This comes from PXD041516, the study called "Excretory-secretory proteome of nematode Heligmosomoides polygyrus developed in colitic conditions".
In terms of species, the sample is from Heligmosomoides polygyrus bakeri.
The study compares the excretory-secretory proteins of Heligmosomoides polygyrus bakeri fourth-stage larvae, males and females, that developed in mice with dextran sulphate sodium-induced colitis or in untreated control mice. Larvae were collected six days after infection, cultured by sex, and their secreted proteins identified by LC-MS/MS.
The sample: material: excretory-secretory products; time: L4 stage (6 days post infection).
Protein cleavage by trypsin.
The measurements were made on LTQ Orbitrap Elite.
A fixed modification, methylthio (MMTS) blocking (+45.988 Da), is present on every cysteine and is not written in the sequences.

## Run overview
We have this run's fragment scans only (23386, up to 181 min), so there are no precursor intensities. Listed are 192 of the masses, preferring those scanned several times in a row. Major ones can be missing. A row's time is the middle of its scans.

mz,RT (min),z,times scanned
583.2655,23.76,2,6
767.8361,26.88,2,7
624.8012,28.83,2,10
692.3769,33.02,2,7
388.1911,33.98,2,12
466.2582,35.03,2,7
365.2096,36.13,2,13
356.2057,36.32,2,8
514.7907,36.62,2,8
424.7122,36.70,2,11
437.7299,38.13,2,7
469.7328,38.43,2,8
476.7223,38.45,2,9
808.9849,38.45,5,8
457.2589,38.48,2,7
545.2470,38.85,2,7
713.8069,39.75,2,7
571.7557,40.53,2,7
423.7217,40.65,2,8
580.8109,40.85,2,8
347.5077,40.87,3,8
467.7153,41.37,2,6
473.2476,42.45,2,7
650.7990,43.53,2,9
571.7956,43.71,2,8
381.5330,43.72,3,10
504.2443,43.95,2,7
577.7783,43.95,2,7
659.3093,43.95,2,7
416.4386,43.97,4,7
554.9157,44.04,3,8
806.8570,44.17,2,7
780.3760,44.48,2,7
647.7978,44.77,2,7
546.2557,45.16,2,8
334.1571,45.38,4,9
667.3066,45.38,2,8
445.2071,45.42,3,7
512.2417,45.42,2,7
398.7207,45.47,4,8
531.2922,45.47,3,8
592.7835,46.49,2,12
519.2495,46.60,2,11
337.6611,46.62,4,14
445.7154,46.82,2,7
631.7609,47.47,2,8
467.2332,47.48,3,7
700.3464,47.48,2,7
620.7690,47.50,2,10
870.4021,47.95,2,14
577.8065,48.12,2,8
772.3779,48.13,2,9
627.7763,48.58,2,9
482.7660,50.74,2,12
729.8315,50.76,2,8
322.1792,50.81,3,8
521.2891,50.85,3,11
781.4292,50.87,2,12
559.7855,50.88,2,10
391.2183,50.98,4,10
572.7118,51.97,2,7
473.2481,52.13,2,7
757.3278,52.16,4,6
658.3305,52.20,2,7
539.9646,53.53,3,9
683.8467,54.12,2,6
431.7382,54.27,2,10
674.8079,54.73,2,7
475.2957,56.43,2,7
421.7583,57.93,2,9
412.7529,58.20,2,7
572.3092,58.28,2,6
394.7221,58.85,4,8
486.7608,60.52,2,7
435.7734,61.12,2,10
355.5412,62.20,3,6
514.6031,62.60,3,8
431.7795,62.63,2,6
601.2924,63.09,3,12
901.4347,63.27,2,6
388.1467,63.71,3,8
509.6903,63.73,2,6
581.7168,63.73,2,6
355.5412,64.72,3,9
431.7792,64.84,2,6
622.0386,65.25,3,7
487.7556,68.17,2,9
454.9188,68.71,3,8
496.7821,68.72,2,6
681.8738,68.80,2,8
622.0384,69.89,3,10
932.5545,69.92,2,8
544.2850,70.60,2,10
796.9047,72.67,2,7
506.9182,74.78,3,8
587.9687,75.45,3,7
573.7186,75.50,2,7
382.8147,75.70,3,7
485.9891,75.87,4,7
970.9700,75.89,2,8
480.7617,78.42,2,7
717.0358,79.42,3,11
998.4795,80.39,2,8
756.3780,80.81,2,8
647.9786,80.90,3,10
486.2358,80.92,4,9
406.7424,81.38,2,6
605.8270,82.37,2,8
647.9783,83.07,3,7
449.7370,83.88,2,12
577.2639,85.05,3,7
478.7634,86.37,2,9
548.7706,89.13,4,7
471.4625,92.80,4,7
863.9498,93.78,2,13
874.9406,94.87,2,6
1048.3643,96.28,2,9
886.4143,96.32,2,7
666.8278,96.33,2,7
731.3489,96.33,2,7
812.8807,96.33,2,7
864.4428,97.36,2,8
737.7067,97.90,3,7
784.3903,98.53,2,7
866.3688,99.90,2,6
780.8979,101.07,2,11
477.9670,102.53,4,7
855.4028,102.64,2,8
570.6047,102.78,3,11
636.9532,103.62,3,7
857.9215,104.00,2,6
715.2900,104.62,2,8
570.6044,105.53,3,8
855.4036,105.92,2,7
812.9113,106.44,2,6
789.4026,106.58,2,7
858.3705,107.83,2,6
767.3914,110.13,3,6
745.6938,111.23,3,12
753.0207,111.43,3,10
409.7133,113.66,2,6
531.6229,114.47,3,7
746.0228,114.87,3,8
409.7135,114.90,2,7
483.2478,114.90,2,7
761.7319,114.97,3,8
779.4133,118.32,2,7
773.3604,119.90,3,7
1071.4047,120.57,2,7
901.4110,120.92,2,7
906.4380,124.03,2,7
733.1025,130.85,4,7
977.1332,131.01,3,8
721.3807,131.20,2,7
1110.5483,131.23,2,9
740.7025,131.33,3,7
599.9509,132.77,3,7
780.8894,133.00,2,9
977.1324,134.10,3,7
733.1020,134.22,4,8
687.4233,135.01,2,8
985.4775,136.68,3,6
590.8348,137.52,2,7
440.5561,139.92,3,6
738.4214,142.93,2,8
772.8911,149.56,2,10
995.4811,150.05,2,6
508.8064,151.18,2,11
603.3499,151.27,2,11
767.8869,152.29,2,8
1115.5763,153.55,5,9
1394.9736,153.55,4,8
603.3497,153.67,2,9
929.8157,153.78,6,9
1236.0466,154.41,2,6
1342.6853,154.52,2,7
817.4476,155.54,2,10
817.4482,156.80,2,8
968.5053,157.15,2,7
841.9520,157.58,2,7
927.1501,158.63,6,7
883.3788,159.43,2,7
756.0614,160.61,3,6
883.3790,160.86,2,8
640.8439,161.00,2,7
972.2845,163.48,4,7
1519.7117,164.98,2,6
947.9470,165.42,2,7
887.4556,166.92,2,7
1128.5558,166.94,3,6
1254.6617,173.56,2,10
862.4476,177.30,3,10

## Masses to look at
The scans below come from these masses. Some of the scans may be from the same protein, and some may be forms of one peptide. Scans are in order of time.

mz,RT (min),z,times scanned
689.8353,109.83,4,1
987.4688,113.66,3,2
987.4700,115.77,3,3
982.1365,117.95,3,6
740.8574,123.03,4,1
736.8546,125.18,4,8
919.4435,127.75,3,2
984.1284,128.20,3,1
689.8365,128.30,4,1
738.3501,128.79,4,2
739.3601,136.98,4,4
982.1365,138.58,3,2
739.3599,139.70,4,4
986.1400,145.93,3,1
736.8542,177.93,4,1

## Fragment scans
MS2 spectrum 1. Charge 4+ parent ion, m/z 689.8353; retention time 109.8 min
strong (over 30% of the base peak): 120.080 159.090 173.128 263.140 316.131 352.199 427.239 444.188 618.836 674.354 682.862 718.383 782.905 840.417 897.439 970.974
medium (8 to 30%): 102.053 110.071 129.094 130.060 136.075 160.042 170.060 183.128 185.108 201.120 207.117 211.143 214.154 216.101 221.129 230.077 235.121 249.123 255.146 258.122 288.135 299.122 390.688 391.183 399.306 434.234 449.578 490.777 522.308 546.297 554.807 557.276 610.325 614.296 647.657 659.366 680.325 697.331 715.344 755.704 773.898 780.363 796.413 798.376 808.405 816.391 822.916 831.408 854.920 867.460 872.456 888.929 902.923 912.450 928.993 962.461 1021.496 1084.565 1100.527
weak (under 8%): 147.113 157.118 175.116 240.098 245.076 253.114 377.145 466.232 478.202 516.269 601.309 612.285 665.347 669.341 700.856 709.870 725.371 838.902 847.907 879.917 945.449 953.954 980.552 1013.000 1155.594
Peaks accounted for:
y2 +HV 255.146
y3 +P 352.199
y5 +GL 522.308
y6 +H 659.366
y7 +H 796.413
y8 +A 867.460
y8++ 434.234
y9 +L 980.552
y9++ 490.777
y10++ +Q 554.807
y11++ +Q 618.836
y12++ +Q 682.862
y13++ +A 718.383
y14++ +E 782.905
y15++ +D 840.417
y16++ +N 897.439
y17++ +F 970.974
y17+++ 647.657
y18++ +T 1021.496
y20++ +GT 1100.527
b2 +WE 316.131
b3 +Q 444.188
b4 +L 557.276
b5 +G 614.296
b6 +T 715.344
b7 +T 816.391
y10-NH3++ 546.297
y11-NH3++ 610.325
y12-NH3++ 674.354
y13-NH3++ 709.870
y14-H2O++ 773.898
y15-H2O++ 831.408
y16-NH3++ 888.929
y17-NH3++ 962.461
b6-H2O 697.331
b7-H2O 798.376
b8-H2O 945.449
a2 288.135
internal LP 211.143
internal TF-CO 221.129
internal ND 230.077
internal PH 235.121
internal DE 245.076
internal TF 249.123
internal FND 377.145
imm. H 110.071
imm. F 120.080
imm. W 159.090
Proposed peptides: {"WEQLGTTFNDEAQQQLAHHGLPHV": "secure"}

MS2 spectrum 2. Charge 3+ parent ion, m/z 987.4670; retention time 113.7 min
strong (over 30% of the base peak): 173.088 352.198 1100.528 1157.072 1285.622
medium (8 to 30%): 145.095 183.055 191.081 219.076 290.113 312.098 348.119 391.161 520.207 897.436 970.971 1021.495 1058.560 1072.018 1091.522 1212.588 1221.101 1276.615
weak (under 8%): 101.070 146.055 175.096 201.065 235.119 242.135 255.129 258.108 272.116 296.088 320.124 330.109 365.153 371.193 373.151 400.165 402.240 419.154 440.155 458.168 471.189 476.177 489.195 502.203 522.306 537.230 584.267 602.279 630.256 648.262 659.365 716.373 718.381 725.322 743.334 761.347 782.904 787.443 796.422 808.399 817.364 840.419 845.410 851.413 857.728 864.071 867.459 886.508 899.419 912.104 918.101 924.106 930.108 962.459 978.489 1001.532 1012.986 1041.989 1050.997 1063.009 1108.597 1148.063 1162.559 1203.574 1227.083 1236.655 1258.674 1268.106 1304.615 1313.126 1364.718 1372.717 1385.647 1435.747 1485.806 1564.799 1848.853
Against scan 1, this peptide measures about 204.07 Da heavier. Shared peaks include that scan's y8, y13++, y14++, y15++, y16++, y17++, y18++ and y20++. Shifted by that mass: that scan's b2 to 520.207 (b4 here), b3 to 648.262 (b5 here), b4 to 761.347 (b6 here).
Peaks accounted for:
y3 +PHV 352.198
y5 +GL 522.306
y6 +H 659.365
y7 +H 796.422
y8 +A 867.459
y10 +QL 1108.597
y11 +Q 1236.655
y12 +Q 1364.718
y13 +A 1435.747
y13++ 718.381
y14 +E 1564.799
y14++ 782.904
y15++ +D 840.419
y16++ +N 897.436
y17++ +F 970.971
y18++ +T 1021.495
y19++ +T 1072.018
y20++ +G 1100.528
y21++ +L 1157.072
y22++ +Q 1221.101
y23++ +E 1285.622
y24+++ +W(diox) 930.108
b3 +TAW(diox) 391.161
b4 +E 520.207
b5 +Q 648.262
b6 +L 761.347
y17-NH3++ 962.459
y18-NH3++ 1012.986
y19-H2O++ 1063.009
y20-H2O++ 1091.522
y21-H2O++ 1148.063
y22-NH3++ 1212.588
y23-H2O++ 1276.615
y24-H2O++ 1385.647
b3-H2O 373.151
b5-H2O 630.256
b6-H2O 743.334
a2 145.095
internal PH 235.119
internal EQ 258.108
internal AW(diox) 290.113
internal W(diox)E-CO 320.124
internal W(diox)E-H2O 330.109
internal W(diox)E 348.119
internal EQL 371.193
internal AW(diox)E 419.154
internal W(diox)EQ-H2O 458.168
internal W(diox)EQ 476.177
imm. Q 101.070
Proposed peptides: {"TAW(diox)EQLGTTFNDEAQQQLAHHGLPHV": "probable"}

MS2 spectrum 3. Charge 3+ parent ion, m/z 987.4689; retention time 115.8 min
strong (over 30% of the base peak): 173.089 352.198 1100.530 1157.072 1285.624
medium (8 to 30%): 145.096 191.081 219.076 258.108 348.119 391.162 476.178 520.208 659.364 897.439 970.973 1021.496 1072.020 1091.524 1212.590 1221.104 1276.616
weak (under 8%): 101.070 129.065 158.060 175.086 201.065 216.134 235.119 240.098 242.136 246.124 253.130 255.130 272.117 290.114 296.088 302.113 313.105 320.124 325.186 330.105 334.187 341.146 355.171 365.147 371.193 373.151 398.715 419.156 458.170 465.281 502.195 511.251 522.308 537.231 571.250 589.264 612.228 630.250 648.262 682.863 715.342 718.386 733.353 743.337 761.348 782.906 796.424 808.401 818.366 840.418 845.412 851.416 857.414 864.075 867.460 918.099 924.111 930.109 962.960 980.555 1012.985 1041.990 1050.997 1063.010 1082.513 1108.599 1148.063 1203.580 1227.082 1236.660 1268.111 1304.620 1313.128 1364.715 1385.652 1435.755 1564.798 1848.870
The same precursor as scan 2, but 2 min later. Recurring here: scan 2's y17++, y18++, y19++, y20++, y21++, y22++, y23++ and y24+++.
Peaks accounted for:
y3 +PHV 352.198
y4 +L 465.281
y5 +G 522.308
y6 +H 659.364
y7 +H 796.424
y7++ 398.715
y8 +A 867.460
y10 +QL 1108.599
y11 +Q 1236.660
y12 +Q 1364.715
y12++ 682.863
y13 +A 1435.755
y13++ 718.386
y14 +E 1564.798
y14++ 782.906
y15++ +D 840.418
y16++ +N 897.439
y17++ +F 970.973
y18++ +T 1021.496
y19++ +T 1072.020
y20++ +G 1100.530
y21++ +L 1157.072
y22++ +Q 1221.104
y23++ +E 1285.624
y23+++ 857.414
y24+++ +W(diox) 930.109
b3 +TAW(diox) 391.162
b4 +E 520.208
b5 +Q 648.262
b6 +L 761.348
b7 +G 818.366
y3-H2O 334.187
y18-NH3++ 1012.985
y19-H2O++ 1063.010
y20-H2O++ 1091.524
y21-H2O++ 1148.063
y22-NH3++ 1212.590
y23-H2O++ 1276.616
y24-H2O++ 1385.652
b3-H2O 373.151
b4-H2O 502.195
b5-H2O 630.250
b6-H2O 743.337
a2 145.096
a6 733.353
internal PH 235.119
internal EQ-H2O 240.098
internal EQ 258.108
internal AW(diox) 290.114
internal W(diox)E-CO 320.124
internal W(diox)E 348.119
internal EQL 371.193
internal AW(diox)E 419.156
internal W(diox)EQ-H2O 458.170
internal W(diox)EQ 476.178
internal W(diox)EQL 589.264
imm. Q 101.070
Proposed peptides: {"TAW(diox)EQLGTTFNDEAQQQLAHHGLPHV": "probable"}

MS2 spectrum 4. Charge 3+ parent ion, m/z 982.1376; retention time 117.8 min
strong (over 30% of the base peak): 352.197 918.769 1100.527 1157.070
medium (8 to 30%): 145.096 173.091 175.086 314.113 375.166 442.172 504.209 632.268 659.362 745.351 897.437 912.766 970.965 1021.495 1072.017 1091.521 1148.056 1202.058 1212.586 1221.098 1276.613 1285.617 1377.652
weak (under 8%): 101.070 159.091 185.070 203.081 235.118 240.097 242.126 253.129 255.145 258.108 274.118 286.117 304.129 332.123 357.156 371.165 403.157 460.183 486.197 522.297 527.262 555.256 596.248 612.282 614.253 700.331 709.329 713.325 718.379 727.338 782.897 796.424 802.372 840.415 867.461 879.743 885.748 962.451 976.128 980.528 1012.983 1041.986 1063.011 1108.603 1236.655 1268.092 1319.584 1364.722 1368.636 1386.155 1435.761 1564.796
Relative to scan 2, the neutral mass is about 15.99 Da lighter. Recurring here: that scan's y16++, y17++, y18++, y19++, y20++, y21++, y22++ and y23++. Shifted by that mass: that scan's b3 to 375.166, b4 to 504.209, b5 to 632.268, b6 to 745.351.
Peaks accounted for:
y2 +HV 255.145
y3 +P 352.197
y5 +GL 522.297
y6 +H 659.362
y7 +H 796.424
y8 +A 867.461
y10 +QL 1108.603
y11 +Q 1236.655
y12 +Q 1364.722
y13 +A 1435.761
y13++ 718.379
y14 +E 1564.796
y14++ 782.897
y15++ +D 840.415
y16++ +N 897.437
y17++ +F 970.965
y18++ +T 1021.495
y19++ +T 1072.017
y20++ +G 1100.527
y21++ +L 1157.070
y22++ +Q 1221.098
y23++ +E 1285.617
b2 +TA 173.091
b3 +W(ox) 375.166
b4 +E 504.209
b5 +Q 632.268
b6 +L 745.351
b7 +G 802.372
y17-NH3++ 962.451
y18-NH3++ 1012.983
y19-H2O++ 1063.011
y20-H2O++ 1091.521
y21-H2O++ 1148.056
y22-NH3++ 1212.586
y23-H2O++ 1276.613
y24-H2O++ 1377.652
b3-H2O 357.156
b4-H2O 486.197
b5-H2O 614.253
b6-H2O 727.338
a2 145.096
precursor-H2O+++ 976.128
internal PH 235.118
internal EQ-H2O 240.097
internal EQ 258.108
internal AW(ox) 274.118
internal W(ox)E-CO 304.129
internal W(ox)E-H2O 314.113
internal W(ox)E 332.123
internal AW(ox)E 403.157
internal W(ox)EQ-H2O 442.172
internal W(ox)EQ 460.183
imm. Q 101.070
imm. W 159.091
Proposed peptides: {"TAW(ox)EQLGTTFNDEAQQQLAHHGLPHV": "probable"}

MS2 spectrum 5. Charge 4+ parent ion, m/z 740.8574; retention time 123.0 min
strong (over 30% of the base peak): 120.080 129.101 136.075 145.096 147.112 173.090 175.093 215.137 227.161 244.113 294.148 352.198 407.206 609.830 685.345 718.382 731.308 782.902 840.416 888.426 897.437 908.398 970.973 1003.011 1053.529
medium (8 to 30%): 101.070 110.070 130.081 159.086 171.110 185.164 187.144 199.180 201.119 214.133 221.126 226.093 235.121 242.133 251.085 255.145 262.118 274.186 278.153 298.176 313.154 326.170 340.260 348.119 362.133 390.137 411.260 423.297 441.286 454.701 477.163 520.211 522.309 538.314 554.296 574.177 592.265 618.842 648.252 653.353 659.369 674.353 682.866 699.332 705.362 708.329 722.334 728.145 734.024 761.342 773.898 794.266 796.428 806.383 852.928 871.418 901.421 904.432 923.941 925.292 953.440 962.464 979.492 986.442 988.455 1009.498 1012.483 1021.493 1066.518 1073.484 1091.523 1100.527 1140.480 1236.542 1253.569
Same neutral mass as scan 3, at another charge, but 7 min later. Recurring here: that scan's y12++, y13++, y14++, y15++, y16++, y17++, y18++ and y20++.
Peaks accounted for:
y2 +HV 255.145
y3 +P 352.198
y5 +GL 522.309
y6 +H 659.369
y7 +H 796.428
y11++ 618.842
y12++ +Q 682.866
y13++ +A 718.382
y14++ +E 782.902
y15++ +D 840.416
y16++ +N 897.437
y17++ +F 970.973
y18++ +T 1021.493
y20++ +GT 1100.527
y20+++ 734.024
b2 +TA 173.090
b4 +W(diox)E 520.211
b5 +Q 648.252
b6 +L 761.342
y12-NH3++ 674.353
y14-H2O++ 773.898
y16-H2O++ 888.426
y17-NH3++ 962.464
y18-H2O++ 1012.483
y20-H2O++ 1091.523
b8-H2O 901.421
a2 145.096
imm. Q 101.070
imm. H 110.070
imm. F 120.080
Proposed peptides: {"TAW(diox)EQLGTTFNDEAQQQLAHHGLPHV": "probable"}

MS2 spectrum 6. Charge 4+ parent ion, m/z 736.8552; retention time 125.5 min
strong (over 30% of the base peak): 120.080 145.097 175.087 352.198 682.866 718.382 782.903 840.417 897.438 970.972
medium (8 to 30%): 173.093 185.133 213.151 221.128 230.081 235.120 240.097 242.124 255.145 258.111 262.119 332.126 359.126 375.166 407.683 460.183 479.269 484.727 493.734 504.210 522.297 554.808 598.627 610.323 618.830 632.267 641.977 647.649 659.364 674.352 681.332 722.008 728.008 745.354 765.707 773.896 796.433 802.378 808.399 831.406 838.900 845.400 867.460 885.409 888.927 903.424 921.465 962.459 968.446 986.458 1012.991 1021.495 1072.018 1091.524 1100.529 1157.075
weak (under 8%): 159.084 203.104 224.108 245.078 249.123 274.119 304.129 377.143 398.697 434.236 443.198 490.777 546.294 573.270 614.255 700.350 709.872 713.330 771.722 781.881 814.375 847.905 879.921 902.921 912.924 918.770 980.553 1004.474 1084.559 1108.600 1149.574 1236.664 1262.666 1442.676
The same neutral mass as scan 4, at another charge, but 8 min later. Recurring here: scan 4's y14++, y15++, y16++, y17++, y18++, y19++, y20++ and y21++.
Peaks accounted for:
y2 +HV 255.145
y3 +P 352.198
y5 +GL 522.297
y6 +H 659.364
y7 +H 796.433
y8 +A 867.460
y8++ 434.236
y9 +L 980.553
y9++ 490.777
y10 +Q 1108.600
y10++ 554.808
y11 +Q 1236.664
y11++ 618.830
y12++ +Q 682.866
y13++ +A 718.382
y14++ +E 782.903
y15++ +D 840.417
y16++ +N 897.438
y16+++ 598.627
y17++ +F 970.972
y17+++ 647.649
y18++ +T 1021.495
y18+++ 681.332
y19++ +T 1072.018
y20++ +G 1100.529
y21++ +L 1157.075
y21+++ 771.722
b2 +TA 173.093
b3 +W(ox) 375.166
b4 +E 504.210
b5 +Q 632.267
b6 +L 745.354
b7 +G 802.378
b8 +T 903.424
b9 +T 1004.474
y10-NH3++ 546.294
y11-NH3++ 610.323
y12-NH3++ 674.352
y13-NH3++ 709.872
y14-H2O++ 773.896
y15-H2O++ 831.406
y16-NH3++ 888.927
y17-NH3++ 962.459
y18-NH3++ 1012.991
y20-H2O++ 1091.524
b5-H2O 614.255
b8-H2O 885.409
b9-H2O 986.458
a2 145.097
internal TT 203.104
internal TF-CO 221.128
internal PH 235.120
internal EQ-H2O 240.097
internal DE 245.078
internal TF 249.123
internal EQ 258.111
internal FN 262.119
internal AW(ox) 274.119
internal W(ox)E-CO 304.129
internal W(ox)E 332.126
internal FND 377.143
internal W(ox)EQ 460.183
internal W(ox)EQL 573.270
imm. F 120.080
Proposed peptides: {"TAW(ox)EQLGTTFNDEAQQQLAHHGLPHV": "probable"}

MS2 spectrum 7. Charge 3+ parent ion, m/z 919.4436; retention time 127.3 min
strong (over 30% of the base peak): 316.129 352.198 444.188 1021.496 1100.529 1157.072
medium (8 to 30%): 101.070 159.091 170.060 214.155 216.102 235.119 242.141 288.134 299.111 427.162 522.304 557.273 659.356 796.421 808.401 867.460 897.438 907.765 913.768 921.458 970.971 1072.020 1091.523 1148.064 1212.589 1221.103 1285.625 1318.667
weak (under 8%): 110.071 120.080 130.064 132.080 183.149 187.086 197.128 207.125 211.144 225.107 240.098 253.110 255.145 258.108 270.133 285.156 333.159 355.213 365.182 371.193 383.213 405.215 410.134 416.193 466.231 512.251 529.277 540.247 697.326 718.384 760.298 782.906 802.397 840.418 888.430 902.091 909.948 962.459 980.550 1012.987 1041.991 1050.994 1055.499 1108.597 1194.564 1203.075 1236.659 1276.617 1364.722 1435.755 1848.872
Same neutral mass as scan 1, at another charge, but 17 min later. Shared peaks include that scan's y9, y13++, y14++, y15++, y16++, y17++, y18++ and y20++.
Peaks accounted for:
y2 +HV 255.145
y3 +P 352.198
y5 +GL 522.304
y6 +H 659.356
y7 +H 796.421
y8 +A 867.460
y9 +L 980.550
y10 +Q 1108.597
y11 +Q 1236.659
y12 +Q 1364.722
y13 +A 1435.755
y13++ 718.384
y14++ +E 782.906
y15++ +D 840.418
y16++ +N 897.438
y17++ +F 970.971
y18++ +T 1021.496
y19++ +T 1072.020
y20++ +G 1100.529
y21++ +L 1157.072
y22++ +Q 1221.103
y23++ +E 1285.625
b2 +WE 316.129
b3 +Q 444.188
b4 +L 557.273
b21++ 1203.075
y16-H2O++ 888.430
y17-NH3++ 962.459
y18-NH3++ 1012.987
y20-H2O++ 1091.523
y21-H2O++ 1148.064
y22-NH3++ 1212.589
y23-H2O++ 1276.617
b3-NH3 427.162
b4-NH3 540.247
b6-H2O 697.326
b21-NH3++ 1194.564
a2 288.134
a3 416.193
a4 529.277
precursor-NH3+++ 913.768
internal LP-CO 183.149
internal PH-CO 207.125
internal LP 211.144
internal PH 235.119
internal EQ-H2O 240.098
internal EQ 258.108
internal EQL 371.193
imm. Q 101.070
imm. H 110.071
imm. F 120.080
imm. W 159.091
Proposed peptides: {"WEQLGTTFNDEAQQQLAHHGLPHV": "secure"}

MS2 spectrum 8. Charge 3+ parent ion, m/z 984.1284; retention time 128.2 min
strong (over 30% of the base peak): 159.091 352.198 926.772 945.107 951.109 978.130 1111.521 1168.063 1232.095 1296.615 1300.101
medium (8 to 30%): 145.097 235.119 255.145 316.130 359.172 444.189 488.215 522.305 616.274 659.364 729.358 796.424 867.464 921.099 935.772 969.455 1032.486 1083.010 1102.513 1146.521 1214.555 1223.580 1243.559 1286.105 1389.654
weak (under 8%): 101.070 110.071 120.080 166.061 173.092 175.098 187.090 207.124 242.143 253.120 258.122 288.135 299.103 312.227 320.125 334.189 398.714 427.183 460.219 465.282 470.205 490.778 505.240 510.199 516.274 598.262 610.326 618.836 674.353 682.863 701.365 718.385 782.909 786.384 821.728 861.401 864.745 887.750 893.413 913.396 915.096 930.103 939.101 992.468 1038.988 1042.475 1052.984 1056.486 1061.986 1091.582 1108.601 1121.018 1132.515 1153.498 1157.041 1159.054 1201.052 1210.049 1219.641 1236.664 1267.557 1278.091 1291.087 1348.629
Against scan 6, this peptide measures about 5.97 Da heavier. Shared peaks include scan 6's y8, y9++, y10, y11, y11++, y12++, y13++ and y14++.
Peaks accounted for:
y2 +HV 255.145
y3 +P 352.198
y4 +L 465.282
y5 +G 522.305
y6 +H 659.364
y7 +H 796.424
y7++ 398.714
y8 +A 867.464
y9++ +L 490.778
y10 +Q 1108.601
y11 +Q 1236.664
y11++ 618.836
y12++ +Q 682.863
y13++ +A 718.385
y14++ +E 782.909
y18++ 1032.486
y19++ +T 1083.010
y20++ +G 1111.521
y21++ +L 1168.063
y22++ +Q 1232.095
y23++ +E 1296.615
y23+++ 864.745
y24++ +W 1389.654
y24+++ 926.772
b2 +TA 173.092
b3 +W 359.172
b4 +E 488.215
b5 +Q 616.274
b6 +L 729.358
b7 +G 786.384
b20++ 1146.521
b22++ +HG 1243.559
b23++ +L 1300.101
b24++ +P 1348.629
y3-H2O 334.189
y10-NH3 1091.582
y11-NH3 1219.641
y11-NH3++ 610.326
y12-NH3++ 674.353
y20-H2O++ 1102.513
y21-H2O++ 1159.054
y22-NH3++ 1223.580
b4-H2O 470.205
b5-H2O 598.262
b23-H2O++ 1291.087
a2 145.097
a4 460.219
a6 701.365
precursor-H2O+++ 978.130
internal PH-CO 207.124
internal PH 235.119
internal AW 258.122
internal WE-CO 288.135
internal WE 316.130
internal WEQ 444.189
imm. Q 101.070
imm. H 110.071
imm. F 120.080
imm. W 159.091
Proposed peptides: {"TAWEQLGTTFNDEAQQQLAHHGLPHV with a sodium ion in place of a proton (+21.982 Da); the site is not settled": "probable"}

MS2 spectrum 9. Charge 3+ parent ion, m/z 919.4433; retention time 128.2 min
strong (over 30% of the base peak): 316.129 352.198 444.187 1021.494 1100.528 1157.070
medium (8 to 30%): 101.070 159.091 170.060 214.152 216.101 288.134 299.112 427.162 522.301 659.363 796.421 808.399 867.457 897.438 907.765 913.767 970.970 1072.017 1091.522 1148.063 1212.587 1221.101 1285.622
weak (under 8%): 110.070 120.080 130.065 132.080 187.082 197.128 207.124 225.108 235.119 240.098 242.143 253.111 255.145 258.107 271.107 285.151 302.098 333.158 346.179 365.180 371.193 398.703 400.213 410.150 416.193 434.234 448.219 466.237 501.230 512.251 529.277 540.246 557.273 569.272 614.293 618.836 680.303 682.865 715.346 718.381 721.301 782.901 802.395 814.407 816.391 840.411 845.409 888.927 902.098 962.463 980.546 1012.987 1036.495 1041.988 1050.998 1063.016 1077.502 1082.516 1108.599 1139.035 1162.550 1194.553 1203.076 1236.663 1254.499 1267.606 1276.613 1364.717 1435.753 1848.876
The same precursor as scan 7. Shared peaks include that scan's y16++, y17++, y18++, y19++, y20++, y21++, y22++ and y23++.
Peaks accounted for:
y2 +HV 255.145
y3 +P 352.198
y5 +GL 522.301
y6 +H 659.363
y7 +H 796.421
y8 +A 867.457
y8++ 434.234
y9 +L 980.546
y10 +Q 1108.599
y11 +Q 1236.663
y11++ 618.836
y12 +Q 1364.717
y12++ 682.865
y13 +A 1435.753
y13++ 718.381
y14++ +E 782.901
y15++ +D 840.411
y16++ +N 897.438
y17++ +F 970.970
y18++ +T 1021.494
y19++ +T 1072.017
y20++ +G 1100.528
y21++ +L 1157.070
y22++ +Q 1221.101
y22+++ 814.407
y23++ +E 1285.622
b2 +WE 316.129
b3 +Q 444.187
b4 +L 557.273
b5 +G 614.293
b6 +T 715.346
b7 +T 816.391
b9 +FN 1077.502
b21++ 1203.076
y16-NH3++ 888.927
y17-NH3++ 962.463
y18-NH3++ 1012.987
y19-H2O++ 1063.016
y20-H2O++ 1091.522
y21-H2O++ 1148.063
y22-NH3++ 1212.587
y23-H2O++ 1276.613
b3-NH3 427.162
b4-NH3 540.246
b21-NH3++ 1194.553
a2 288.134
a3 416.193
a4 529.277
precursor-NH3+++ 913.767
internal PH-CO 207.124
internal PH 235.119
internal EQ-H2O 240.098
internal EQ 258.107
internal EQL 371.193
imm. Q 101.070
imm. H 110.070
imm. F 120.080
imm. W 159.091
Proposed peptides: {"WEQLGTTFNDEAQQQLAHHGLPHV": "secure"}

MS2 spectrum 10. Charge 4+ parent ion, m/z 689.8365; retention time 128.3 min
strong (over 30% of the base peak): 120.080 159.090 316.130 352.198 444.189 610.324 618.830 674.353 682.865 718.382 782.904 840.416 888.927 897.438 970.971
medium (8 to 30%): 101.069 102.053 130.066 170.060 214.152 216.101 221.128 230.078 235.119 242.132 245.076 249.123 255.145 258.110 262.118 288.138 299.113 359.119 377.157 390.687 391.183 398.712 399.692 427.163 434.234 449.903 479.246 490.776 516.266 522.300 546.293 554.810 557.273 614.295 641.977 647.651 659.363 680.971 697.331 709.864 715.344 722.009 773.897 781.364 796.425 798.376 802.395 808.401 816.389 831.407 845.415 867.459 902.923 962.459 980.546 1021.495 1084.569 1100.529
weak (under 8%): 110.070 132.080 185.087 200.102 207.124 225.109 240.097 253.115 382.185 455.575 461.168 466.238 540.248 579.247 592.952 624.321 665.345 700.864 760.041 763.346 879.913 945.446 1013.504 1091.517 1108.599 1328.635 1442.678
Same precursor as scan 1, but 18 min later. Recurring here: scan 1's y13++, y14++, y15++, y16++, y17++, y17+++, y18++ and y20++.
Peaks accounted for:
y2 +HV 255.145
y3 +P 352.198
y5 +GL 522.300
y6 +H 659.363
y7 +H 796.425
y7++ 398.712
y8 +A 867.459
y8++ 434.234
y9 +L 980.546
y9++ 490.776
y10 +Q 1108.599
y10++ 554.810
y11++ +Q 618.830
y12++ +Q 682.865
y12+++ 455.575
y13++ +A 718.382
y14++ +E 782.904
y15++ +D 840.416
y16++ +N 897.438
y17++ +F 970.971
y17+++ 647.651
y18++ +T 1021.495
y20++ +GT 1100.529
b2 +WE 316.130
b3 +Q 444.189
b4 +L 557.273
b5 +G 614.295
b6 +T 715.344
b7 +T 816.389
y10-NH3++ 546.293
y11-NH3++ 610.324
y12-NH3++ 674.353
y13-NH3++ 709.864
y14-H2O++ 773.897
y15-H2O++ 831.407
y16-NH3++ 888.927
y17-NH3++ 962.459
y20-H2O++ 1091.517
b3-NH3 427.163
b4-NH3 540.248
b6-H2O 697.331
b7-H2O 798.376
b8-H2O 945.446
a2 288.138
internal AQ 200.102
internal PH-CO 207.124
internal TF-CO 221.128
internal ND 230.078
internal PH 235.119
internal EQ-H2O 240.097
internal DE 245.076
internal TF 249.123
internal EQ 258.110
internal FN 262.118
internal NDE 359.119
imm. Q 101.069
imm. H 110.070
imm. F 120.080
imm. W 159.090
Proposed peptides: {"WEQLGTTFNDEAQQQLAHHGLPHV": "secure"}

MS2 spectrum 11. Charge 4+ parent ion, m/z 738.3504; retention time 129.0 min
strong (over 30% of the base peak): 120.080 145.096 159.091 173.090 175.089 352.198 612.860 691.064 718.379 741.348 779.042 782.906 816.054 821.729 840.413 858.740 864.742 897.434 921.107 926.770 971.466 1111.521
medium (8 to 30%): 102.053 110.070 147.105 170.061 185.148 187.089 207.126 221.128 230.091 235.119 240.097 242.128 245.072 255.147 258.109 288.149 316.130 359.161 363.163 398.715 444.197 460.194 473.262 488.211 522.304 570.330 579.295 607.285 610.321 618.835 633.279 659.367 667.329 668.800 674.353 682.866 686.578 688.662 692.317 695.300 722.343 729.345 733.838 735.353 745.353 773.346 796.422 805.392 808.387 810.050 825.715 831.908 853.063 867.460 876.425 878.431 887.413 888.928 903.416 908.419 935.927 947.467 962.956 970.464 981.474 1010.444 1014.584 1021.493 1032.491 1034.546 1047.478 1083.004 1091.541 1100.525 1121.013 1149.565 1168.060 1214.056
Peaks accounted for: nothing assigned
Proposed peptides: no confident match

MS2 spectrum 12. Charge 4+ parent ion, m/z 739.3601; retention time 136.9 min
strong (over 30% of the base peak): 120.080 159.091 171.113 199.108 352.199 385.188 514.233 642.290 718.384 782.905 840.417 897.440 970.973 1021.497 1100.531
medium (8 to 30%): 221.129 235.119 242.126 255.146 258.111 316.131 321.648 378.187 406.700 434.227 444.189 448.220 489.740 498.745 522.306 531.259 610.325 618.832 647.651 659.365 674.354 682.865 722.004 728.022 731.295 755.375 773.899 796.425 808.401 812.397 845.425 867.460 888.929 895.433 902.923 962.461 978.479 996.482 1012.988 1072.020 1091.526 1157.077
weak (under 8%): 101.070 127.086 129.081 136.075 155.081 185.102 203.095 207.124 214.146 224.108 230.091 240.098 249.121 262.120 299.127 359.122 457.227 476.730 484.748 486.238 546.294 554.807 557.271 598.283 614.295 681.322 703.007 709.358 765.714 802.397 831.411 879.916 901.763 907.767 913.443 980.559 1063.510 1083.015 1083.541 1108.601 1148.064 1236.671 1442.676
Relative to scan 8, this peptide measures about 4.05 Da heavier. Recurring here: scan 8's y7, y8, y10, y11, y11++, y12++, y13++ and y14++.
Peaks accounted for:
y2 +HV 255.146
y3 +P 352.199
y5 +GL 522.306
y6 +H 659.365
y7 +H 796.425
y8 +A 867.460
y10 +QL 1108.601
y10++ 554.807
y11 +Q 1236.671
y11++ 618.832
y12++ +Q 682.865
y13++ +A 718.384
y14++ +E 782.905
y15++ +D 840.417
y16++ +N 897.440
y17++ +F 970.973
y17+++ 647.651
y18++ +T 1021.497
y19++ +T 1072.020
y20++ +G 1100.531
y21++ +L 1157.077
b2 +(+26)-TA 199.108
b3 +W 385.188
b4 +E 514.233
b5 +Q 642.290
b6 +L 755.375
b7 +G 812.397
b8 +T 913.443
y10-NH3++ 546.294
y11-NH3++ 610.325
y12-NH3++ 674.354
y14-H2O++ 773.899
y15-H2O++ 831.411
y16-NH3++ 888.929
y17-NH3++ 962.461
y18-NH3++ 1012.988
y19-NH3++ 1063.510
y20-H2O++ 1091.526
y21-H2O++ 1148.064
b8-H2O 895.433
b9-H2O 996.482
a2 171.113
a4 486.238
a5 614.295
internal PH-CO 207.124
internal PH 235.119
internal EQ-H2O 240.098
internal EQ 258.111
internal FN 262.120
internal WE 316.131
internal NDE 359.122
internal WEQ 444.189
internal WEQL 557.271
imm. Q 101.070
imm. F 120.080
imm. W 159.091
Proposed peptides: {"(+26)-TAWEQLGTTFNDEAQQQLAHHGLPHV": "favoured"}

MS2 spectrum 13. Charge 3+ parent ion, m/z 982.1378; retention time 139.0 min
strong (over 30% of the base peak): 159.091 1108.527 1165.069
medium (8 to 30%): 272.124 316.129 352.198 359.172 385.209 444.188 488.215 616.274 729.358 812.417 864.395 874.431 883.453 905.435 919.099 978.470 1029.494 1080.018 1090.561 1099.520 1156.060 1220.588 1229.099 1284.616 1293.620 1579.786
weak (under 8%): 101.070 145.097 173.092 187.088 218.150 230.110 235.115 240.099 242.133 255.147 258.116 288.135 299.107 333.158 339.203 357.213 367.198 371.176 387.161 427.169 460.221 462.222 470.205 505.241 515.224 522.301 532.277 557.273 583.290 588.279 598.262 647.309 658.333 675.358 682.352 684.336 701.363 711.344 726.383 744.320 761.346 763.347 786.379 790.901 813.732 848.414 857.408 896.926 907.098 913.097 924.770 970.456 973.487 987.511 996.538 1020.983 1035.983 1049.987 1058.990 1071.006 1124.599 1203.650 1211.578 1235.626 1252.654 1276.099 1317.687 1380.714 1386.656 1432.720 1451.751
The same neutral mass as scan 6, at another charge, but 14 min later. A modification may sit on another residue here, which would move the fragments between the two sites. Shared peaks include scan 6's b2, y2, y3 and y5.
Peaks accounted for:
y2 +HV 255.147
y3 +P 352.198
y5 +GL 522.301
y6 +H(ox) 675.358
y7 +H 812.417
y8 +A 883.453
y9 +L 996.538
y10 +Q 1124.599
y11 +Q 1252.654
y12 +Q 1380.714
y13 +A 1451.751
y13++ 726.383
y14++ +E 790.901
y15++ +D 848.414
y16++ +N 905.435
y18++ +TF 1029.494
y19++ +T 1080.018
y20++ +G 1108.527
y21++ +L 1165.069
y22++ +Q 1229.099
y23++ +E 1293.620
y24++ +W 1386.656
b2 +TA 173.092
b3 +W 359.172
b4 +E 488.215
b5 +Q 616.274
b6 +L 729.358
b7 +G 786.379
y11-NH3 1235.626
y12-NH3++ 682.352
y16-NH3++ 896.926
y18-NH3++ 1020.983
y19-H2O++ 1071.006
y20-H2O++ 1099.520
y21-H2O++ 1156.060
y22-NH3++ 1220.588
y23-H2O++ 1284.616
b4-H2O 470.205
b5-H2O 598.262
b6-H2O 711.344
b9-H2O 970.456
a2 145.097
a4 460.221
a5 588.279
a6 701.363
internal WE-CO 288.135
internal WE 316.129
internal WEQ 444.188
internal AWEQ 515.224
internal WEQL 557.273
imm. Q 101.070
imm. W 159.091
Proposed peptides: {"TAWEQLGTTFNDEAQQQLAHH(ox)GLPHV": "probable"}

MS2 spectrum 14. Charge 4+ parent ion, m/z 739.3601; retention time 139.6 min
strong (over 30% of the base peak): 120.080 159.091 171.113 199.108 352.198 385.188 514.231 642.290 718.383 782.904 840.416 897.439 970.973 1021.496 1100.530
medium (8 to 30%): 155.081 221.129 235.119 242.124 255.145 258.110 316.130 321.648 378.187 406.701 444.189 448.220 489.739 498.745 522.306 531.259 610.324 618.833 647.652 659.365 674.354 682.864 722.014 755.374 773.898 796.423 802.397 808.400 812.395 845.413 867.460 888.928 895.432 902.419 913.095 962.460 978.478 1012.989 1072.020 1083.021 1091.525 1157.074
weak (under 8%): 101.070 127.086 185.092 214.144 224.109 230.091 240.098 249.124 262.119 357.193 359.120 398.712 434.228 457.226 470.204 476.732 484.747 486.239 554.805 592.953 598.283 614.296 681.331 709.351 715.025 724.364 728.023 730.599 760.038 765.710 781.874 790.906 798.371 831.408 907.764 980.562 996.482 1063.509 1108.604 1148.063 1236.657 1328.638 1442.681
Compared with scan 8, the neutral mass is about 4.05 Da heavier. Recurring here: scan 8's y7++, y8, y10, y11, y11++, y12++, y13++ and y14++.
Peaks accounted for:
y2 +HV 255.145
y3 +P 352.198
y5 +GL 522.306
y6 +H 659.365
y7 +H 796.423
y7++ 398.712
y8 +A 867.460
y10 +QL 1108.604
y10++ 554.805
y11 +Q 1236.657
y11++ 618.833
y12++ +Q 682.864
y13++ +A 718.383
y14++ +E 782.904
y15++ +D 840.416
y16++ +N 897.439
y17++ +F 970.973
y17+++ 647.652
y18++ +T 1021.496
y18+++ 681.331
y19++ +T 1072.020
y20++ +G 1100.530
y21++ +L 1157.074
b2 +(+26)-TA 199.108
b3 +W 385.188
b4 +E 514.231
b5 +Q 642.290
b6 +L 755.374
b7 +G 812.395
y11-NH3++ 610.324
y12-NH3++ 674.354
y14-H2O++ 773.898
y15-H2O++ 831.408
y16-NH3++ 888.928
y17-NH3++ 962.460
y18-NH3++ 1012.989
y19-NH3++ 1063.509
y20-H2O++ 1091.525
y21-H2O++ 1148.063
b8-H2O 895.432
b9-H2O 996.482
a2 171.113
a3 357.193
a4 486.239
a5 614.296
internal TF-CO 221.129
internal PH 235.119
internal EQ-H2O 240.098
internal TF 249.124
internal EQ 258.110
internal FN 262.119
internal WE 316.130
internal NDE 359.120
internal WEQ 444.189
imm. Q 101.070
imm. F 120.080
imm. W 159.091
Proposed peptides: {"(+26)-TAWEQLGTTFNDEAQQQLAHHGLPHV": "favoured"}

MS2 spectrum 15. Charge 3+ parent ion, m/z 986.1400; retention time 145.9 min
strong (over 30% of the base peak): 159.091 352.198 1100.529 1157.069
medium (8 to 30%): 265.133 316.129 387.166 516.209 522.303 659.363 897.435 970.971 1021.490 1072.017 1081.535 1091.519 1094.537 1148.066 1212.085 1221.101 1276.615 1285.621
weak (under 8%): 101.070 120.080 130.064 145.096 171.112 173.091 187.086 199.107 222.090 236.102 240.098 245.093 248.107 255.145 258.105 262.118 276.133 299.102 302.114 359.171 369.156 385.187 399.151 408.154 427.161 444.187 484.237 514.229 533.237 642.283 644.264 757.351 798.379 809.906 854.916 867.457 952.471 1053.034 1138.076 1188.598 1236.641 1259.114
Compared with scan 2, the neutral mass is about 3.98 Da lighter. Recurring here: that scan's y16++, y17++, y18++, y19++, y20++, y21++, y22++ and y23++. Moved by the same mass: scan 2's b6 to 757.351.
Peaks accounted for:
y2 +HV 255.145
y3 +P 352.198
y5 +GL 522.303
y6 +H 659.363
y8 +AH 867.457
y16++ 897.435
y17++ +F 970.971
y18++ +T 1021.490
y19++ +T 1072.017
y20++ +G 1100.529
y21++ +L 1157.069
y22++ +Q 1221.101
y23++ +E 1285.621
b3 +(fo)-TAW 387.166
b4 +E 516.209
b5 +Q 644.264
b6 +L 757.351
y20-H2O++ 1091.519
y21-H2O++ 1148.066
y22-H2O++ 1212.085
y23-H2O++ 1276.615
b3-H2O 369.156
a2 173.091
a3 359.171
internal LG 171.112
internal FN 262.118
internal WE 316.129
internal WEQ 444.187
imm. Q 101.070
imm. F 120.080
imm. W 159.091
Proposed peptides: {"(fo)-TAWEQLGTTFNDEAQQQLAHHGLPHV": "uncertain", "T(fo)AWEQLGTTFNDEAQQQLAHHGLPHV": "outside chance"}
The fragments leave the site open.

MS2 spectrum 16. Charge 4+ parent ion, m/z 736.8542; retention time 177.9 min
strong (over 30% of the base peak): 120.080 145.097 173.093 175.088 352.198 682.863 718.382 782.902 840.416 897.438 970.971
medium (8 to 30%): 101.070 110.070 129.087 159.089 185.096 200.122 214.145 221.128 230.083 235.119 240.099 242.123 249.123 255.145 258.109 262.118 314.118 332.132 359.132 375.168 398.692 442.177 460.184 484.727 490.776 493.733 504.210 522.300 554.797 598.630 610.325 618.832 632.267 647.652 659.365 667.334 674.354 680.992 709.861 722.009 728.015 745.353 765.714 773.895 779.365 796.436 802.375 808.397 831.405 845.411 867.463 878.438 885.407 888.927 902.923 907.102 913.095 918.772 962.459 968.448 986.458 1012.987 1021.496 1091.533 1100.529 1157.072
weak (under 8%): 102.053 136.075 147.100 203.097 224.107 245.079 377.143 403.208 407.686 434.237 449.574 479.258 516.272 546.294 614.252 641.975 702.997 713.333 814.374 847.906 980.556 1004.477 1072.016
The same neutral mass as scan 4, at another charge, but 60 min later. The peaks in common include scan 4's y14++, y15++, y16++, y17++, y18++, y19++, y20++ and y21++.
Peaks accounted for:
y2 +HV 255.145
y3 +P 352.198
y5 +GL 522.300
y6 +H 659.365
y8 +AH 867.463
y8++ 434.237
y9 +L 980.556
y9++ 490.776
y10++ +Q 554.797
y11++ +Q 618.832
y12++ +Q 682.863
y13++ +A 718.382
y13+++ 479.258
y14++ +E 782.902
y15++ +D 840.416
y16++ +N 897.438
y16+++ 598.630
y17++ +F 970.971
y17+++ 647.652
y18++ +T 1021.496
y19++ +T 1072.016
y20++ +G 1100.529
y21++ +L 1157.072
b2 +TA 173.093
b3 +W(ox) 375.168
b4 +E 504.210
b5 +Q 632.267
b6 +L 745.353
b7 +G 802.375
b9 +TT 1004.477
y10-NH3++ 546.294
y11-NH3++ 610.325
y12-NH3++ 674.354
y13-NH3++ 709.861
y14-H2O++ 773.895
y15-H2O++ 831.405
y16-NH3++ 888.927
y17-NH3++ 962.459
y18-NH3++ 1012.987
y20-H2O++ 1091.533
b5-H2O 614.252
b8-H2O 885.407
b9-H2O 986.458
a2 145.097
internal TF-CO 221.128
internal PH 235.119
internal EQ-H2O 240.099
internal DE 245.079
internal TF 249.123
internal EQ 258.109
internal FN 262.118
internal FND 377.143
internal W(ox)EQ 460.184
imm. Q 101.070
imm. H 110.070
imm. F 120.080
imm. W 159.089
Proposed peptides: {"TAW(ox)EQLGTTFNDEAQQQLAHHGLPHV": "probable"}

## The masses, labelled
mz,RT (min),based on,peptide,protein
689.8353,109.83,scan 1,WEQLGTTFNDEAQQQLAHHGLPHV,GLOBIN domain-containing protein (A0A183FNA3)
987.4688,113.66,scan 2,TAW(diox)EQLGTTFNDEAQQQLAHHGLPHV,GLOBIN domain-containing protein (A0A183FNA3)
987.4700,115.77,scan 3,TAW(diox)EQLGTTFNDEAQQQLAHHGLPHV,GLOBIN domain-containing protein (A0A183FNA3)
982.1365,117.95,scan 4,TAW(ox)EQLGTTFNDEAQQQLAHHGLPHV,GLOBIN domain-containing protein (A0A183FNA3)
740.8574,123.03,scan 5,TAW(diox)EQLGTTFNDEAQQQLAHHGLPHV,GLOBIN domain-containing protein (A0A183FNA3)
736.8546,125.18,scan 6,TAW(ox)EQLGTTFNDEAQQQLAHHGLPHV,GLOBIN domain-containing protein (A0A183FNA3)
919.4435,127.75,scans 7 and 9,WEQLGTTFNDEAQQQLAHHGLPHV,GLOBIN domain-containing protein (A0A183FNA3)
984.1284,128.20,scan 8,"TAWEQLGTTFNDEAQQQLAHHGLPHV, carrying a sodium ion in place of a proton (+21.982 Da) at an undetermined site",GLOBIN domain-containing protein (A0A183FNA3)
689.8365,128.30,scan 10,WEQLGTTFNDEAQQQLAHHGLPHV,GLOBIN domain-containing protein (A0A183FNA3)
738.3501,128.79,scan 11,unlabelled,-
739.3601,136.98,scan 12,(+26)-TAWEQLGTTFNDEAQQQLAHHGLPHV (uncertain),"GLOBIN domain-containing protein (A0A183FNA3), if the peptide is right"
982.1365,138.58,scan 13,TAWEQLGTTFNDEAQQQLAHH(ox)GLPHV,GLOBIN domain-containing protein (A0A183FNA3)
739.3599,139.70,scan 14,(+26)-TAWEQLGTTFNDEAQQQLAHHGLPHV (uncertain),"GLOBIN domain-containing protein (A0A183FNA3), if the peptide is right"
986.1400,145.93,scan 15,(fo)-TAWEQLGTTFNDEAQQQLAHHGLPHV (uncertain),"GLOBIN domain-containing protein (A0A183FNA3), if the peptide is right"
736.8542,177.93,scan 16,TAW(ox)EQLGTTFNDEAQQQLAHHGLPHV,GLOBIN domain-containing protein (A0A183FNA3)

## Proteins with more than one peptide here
- Scans 1, 2, 3, 4, 5, 6, 7, 8, 9, 10, 13 and 16: 2 peptides of GLOBIN domain-containing protein (HPBE_LOCUS8958, A0A183FNA3). These scans cover residues 151-176 of its 176 residues. Scans 12, 14 and 15 may belong here too.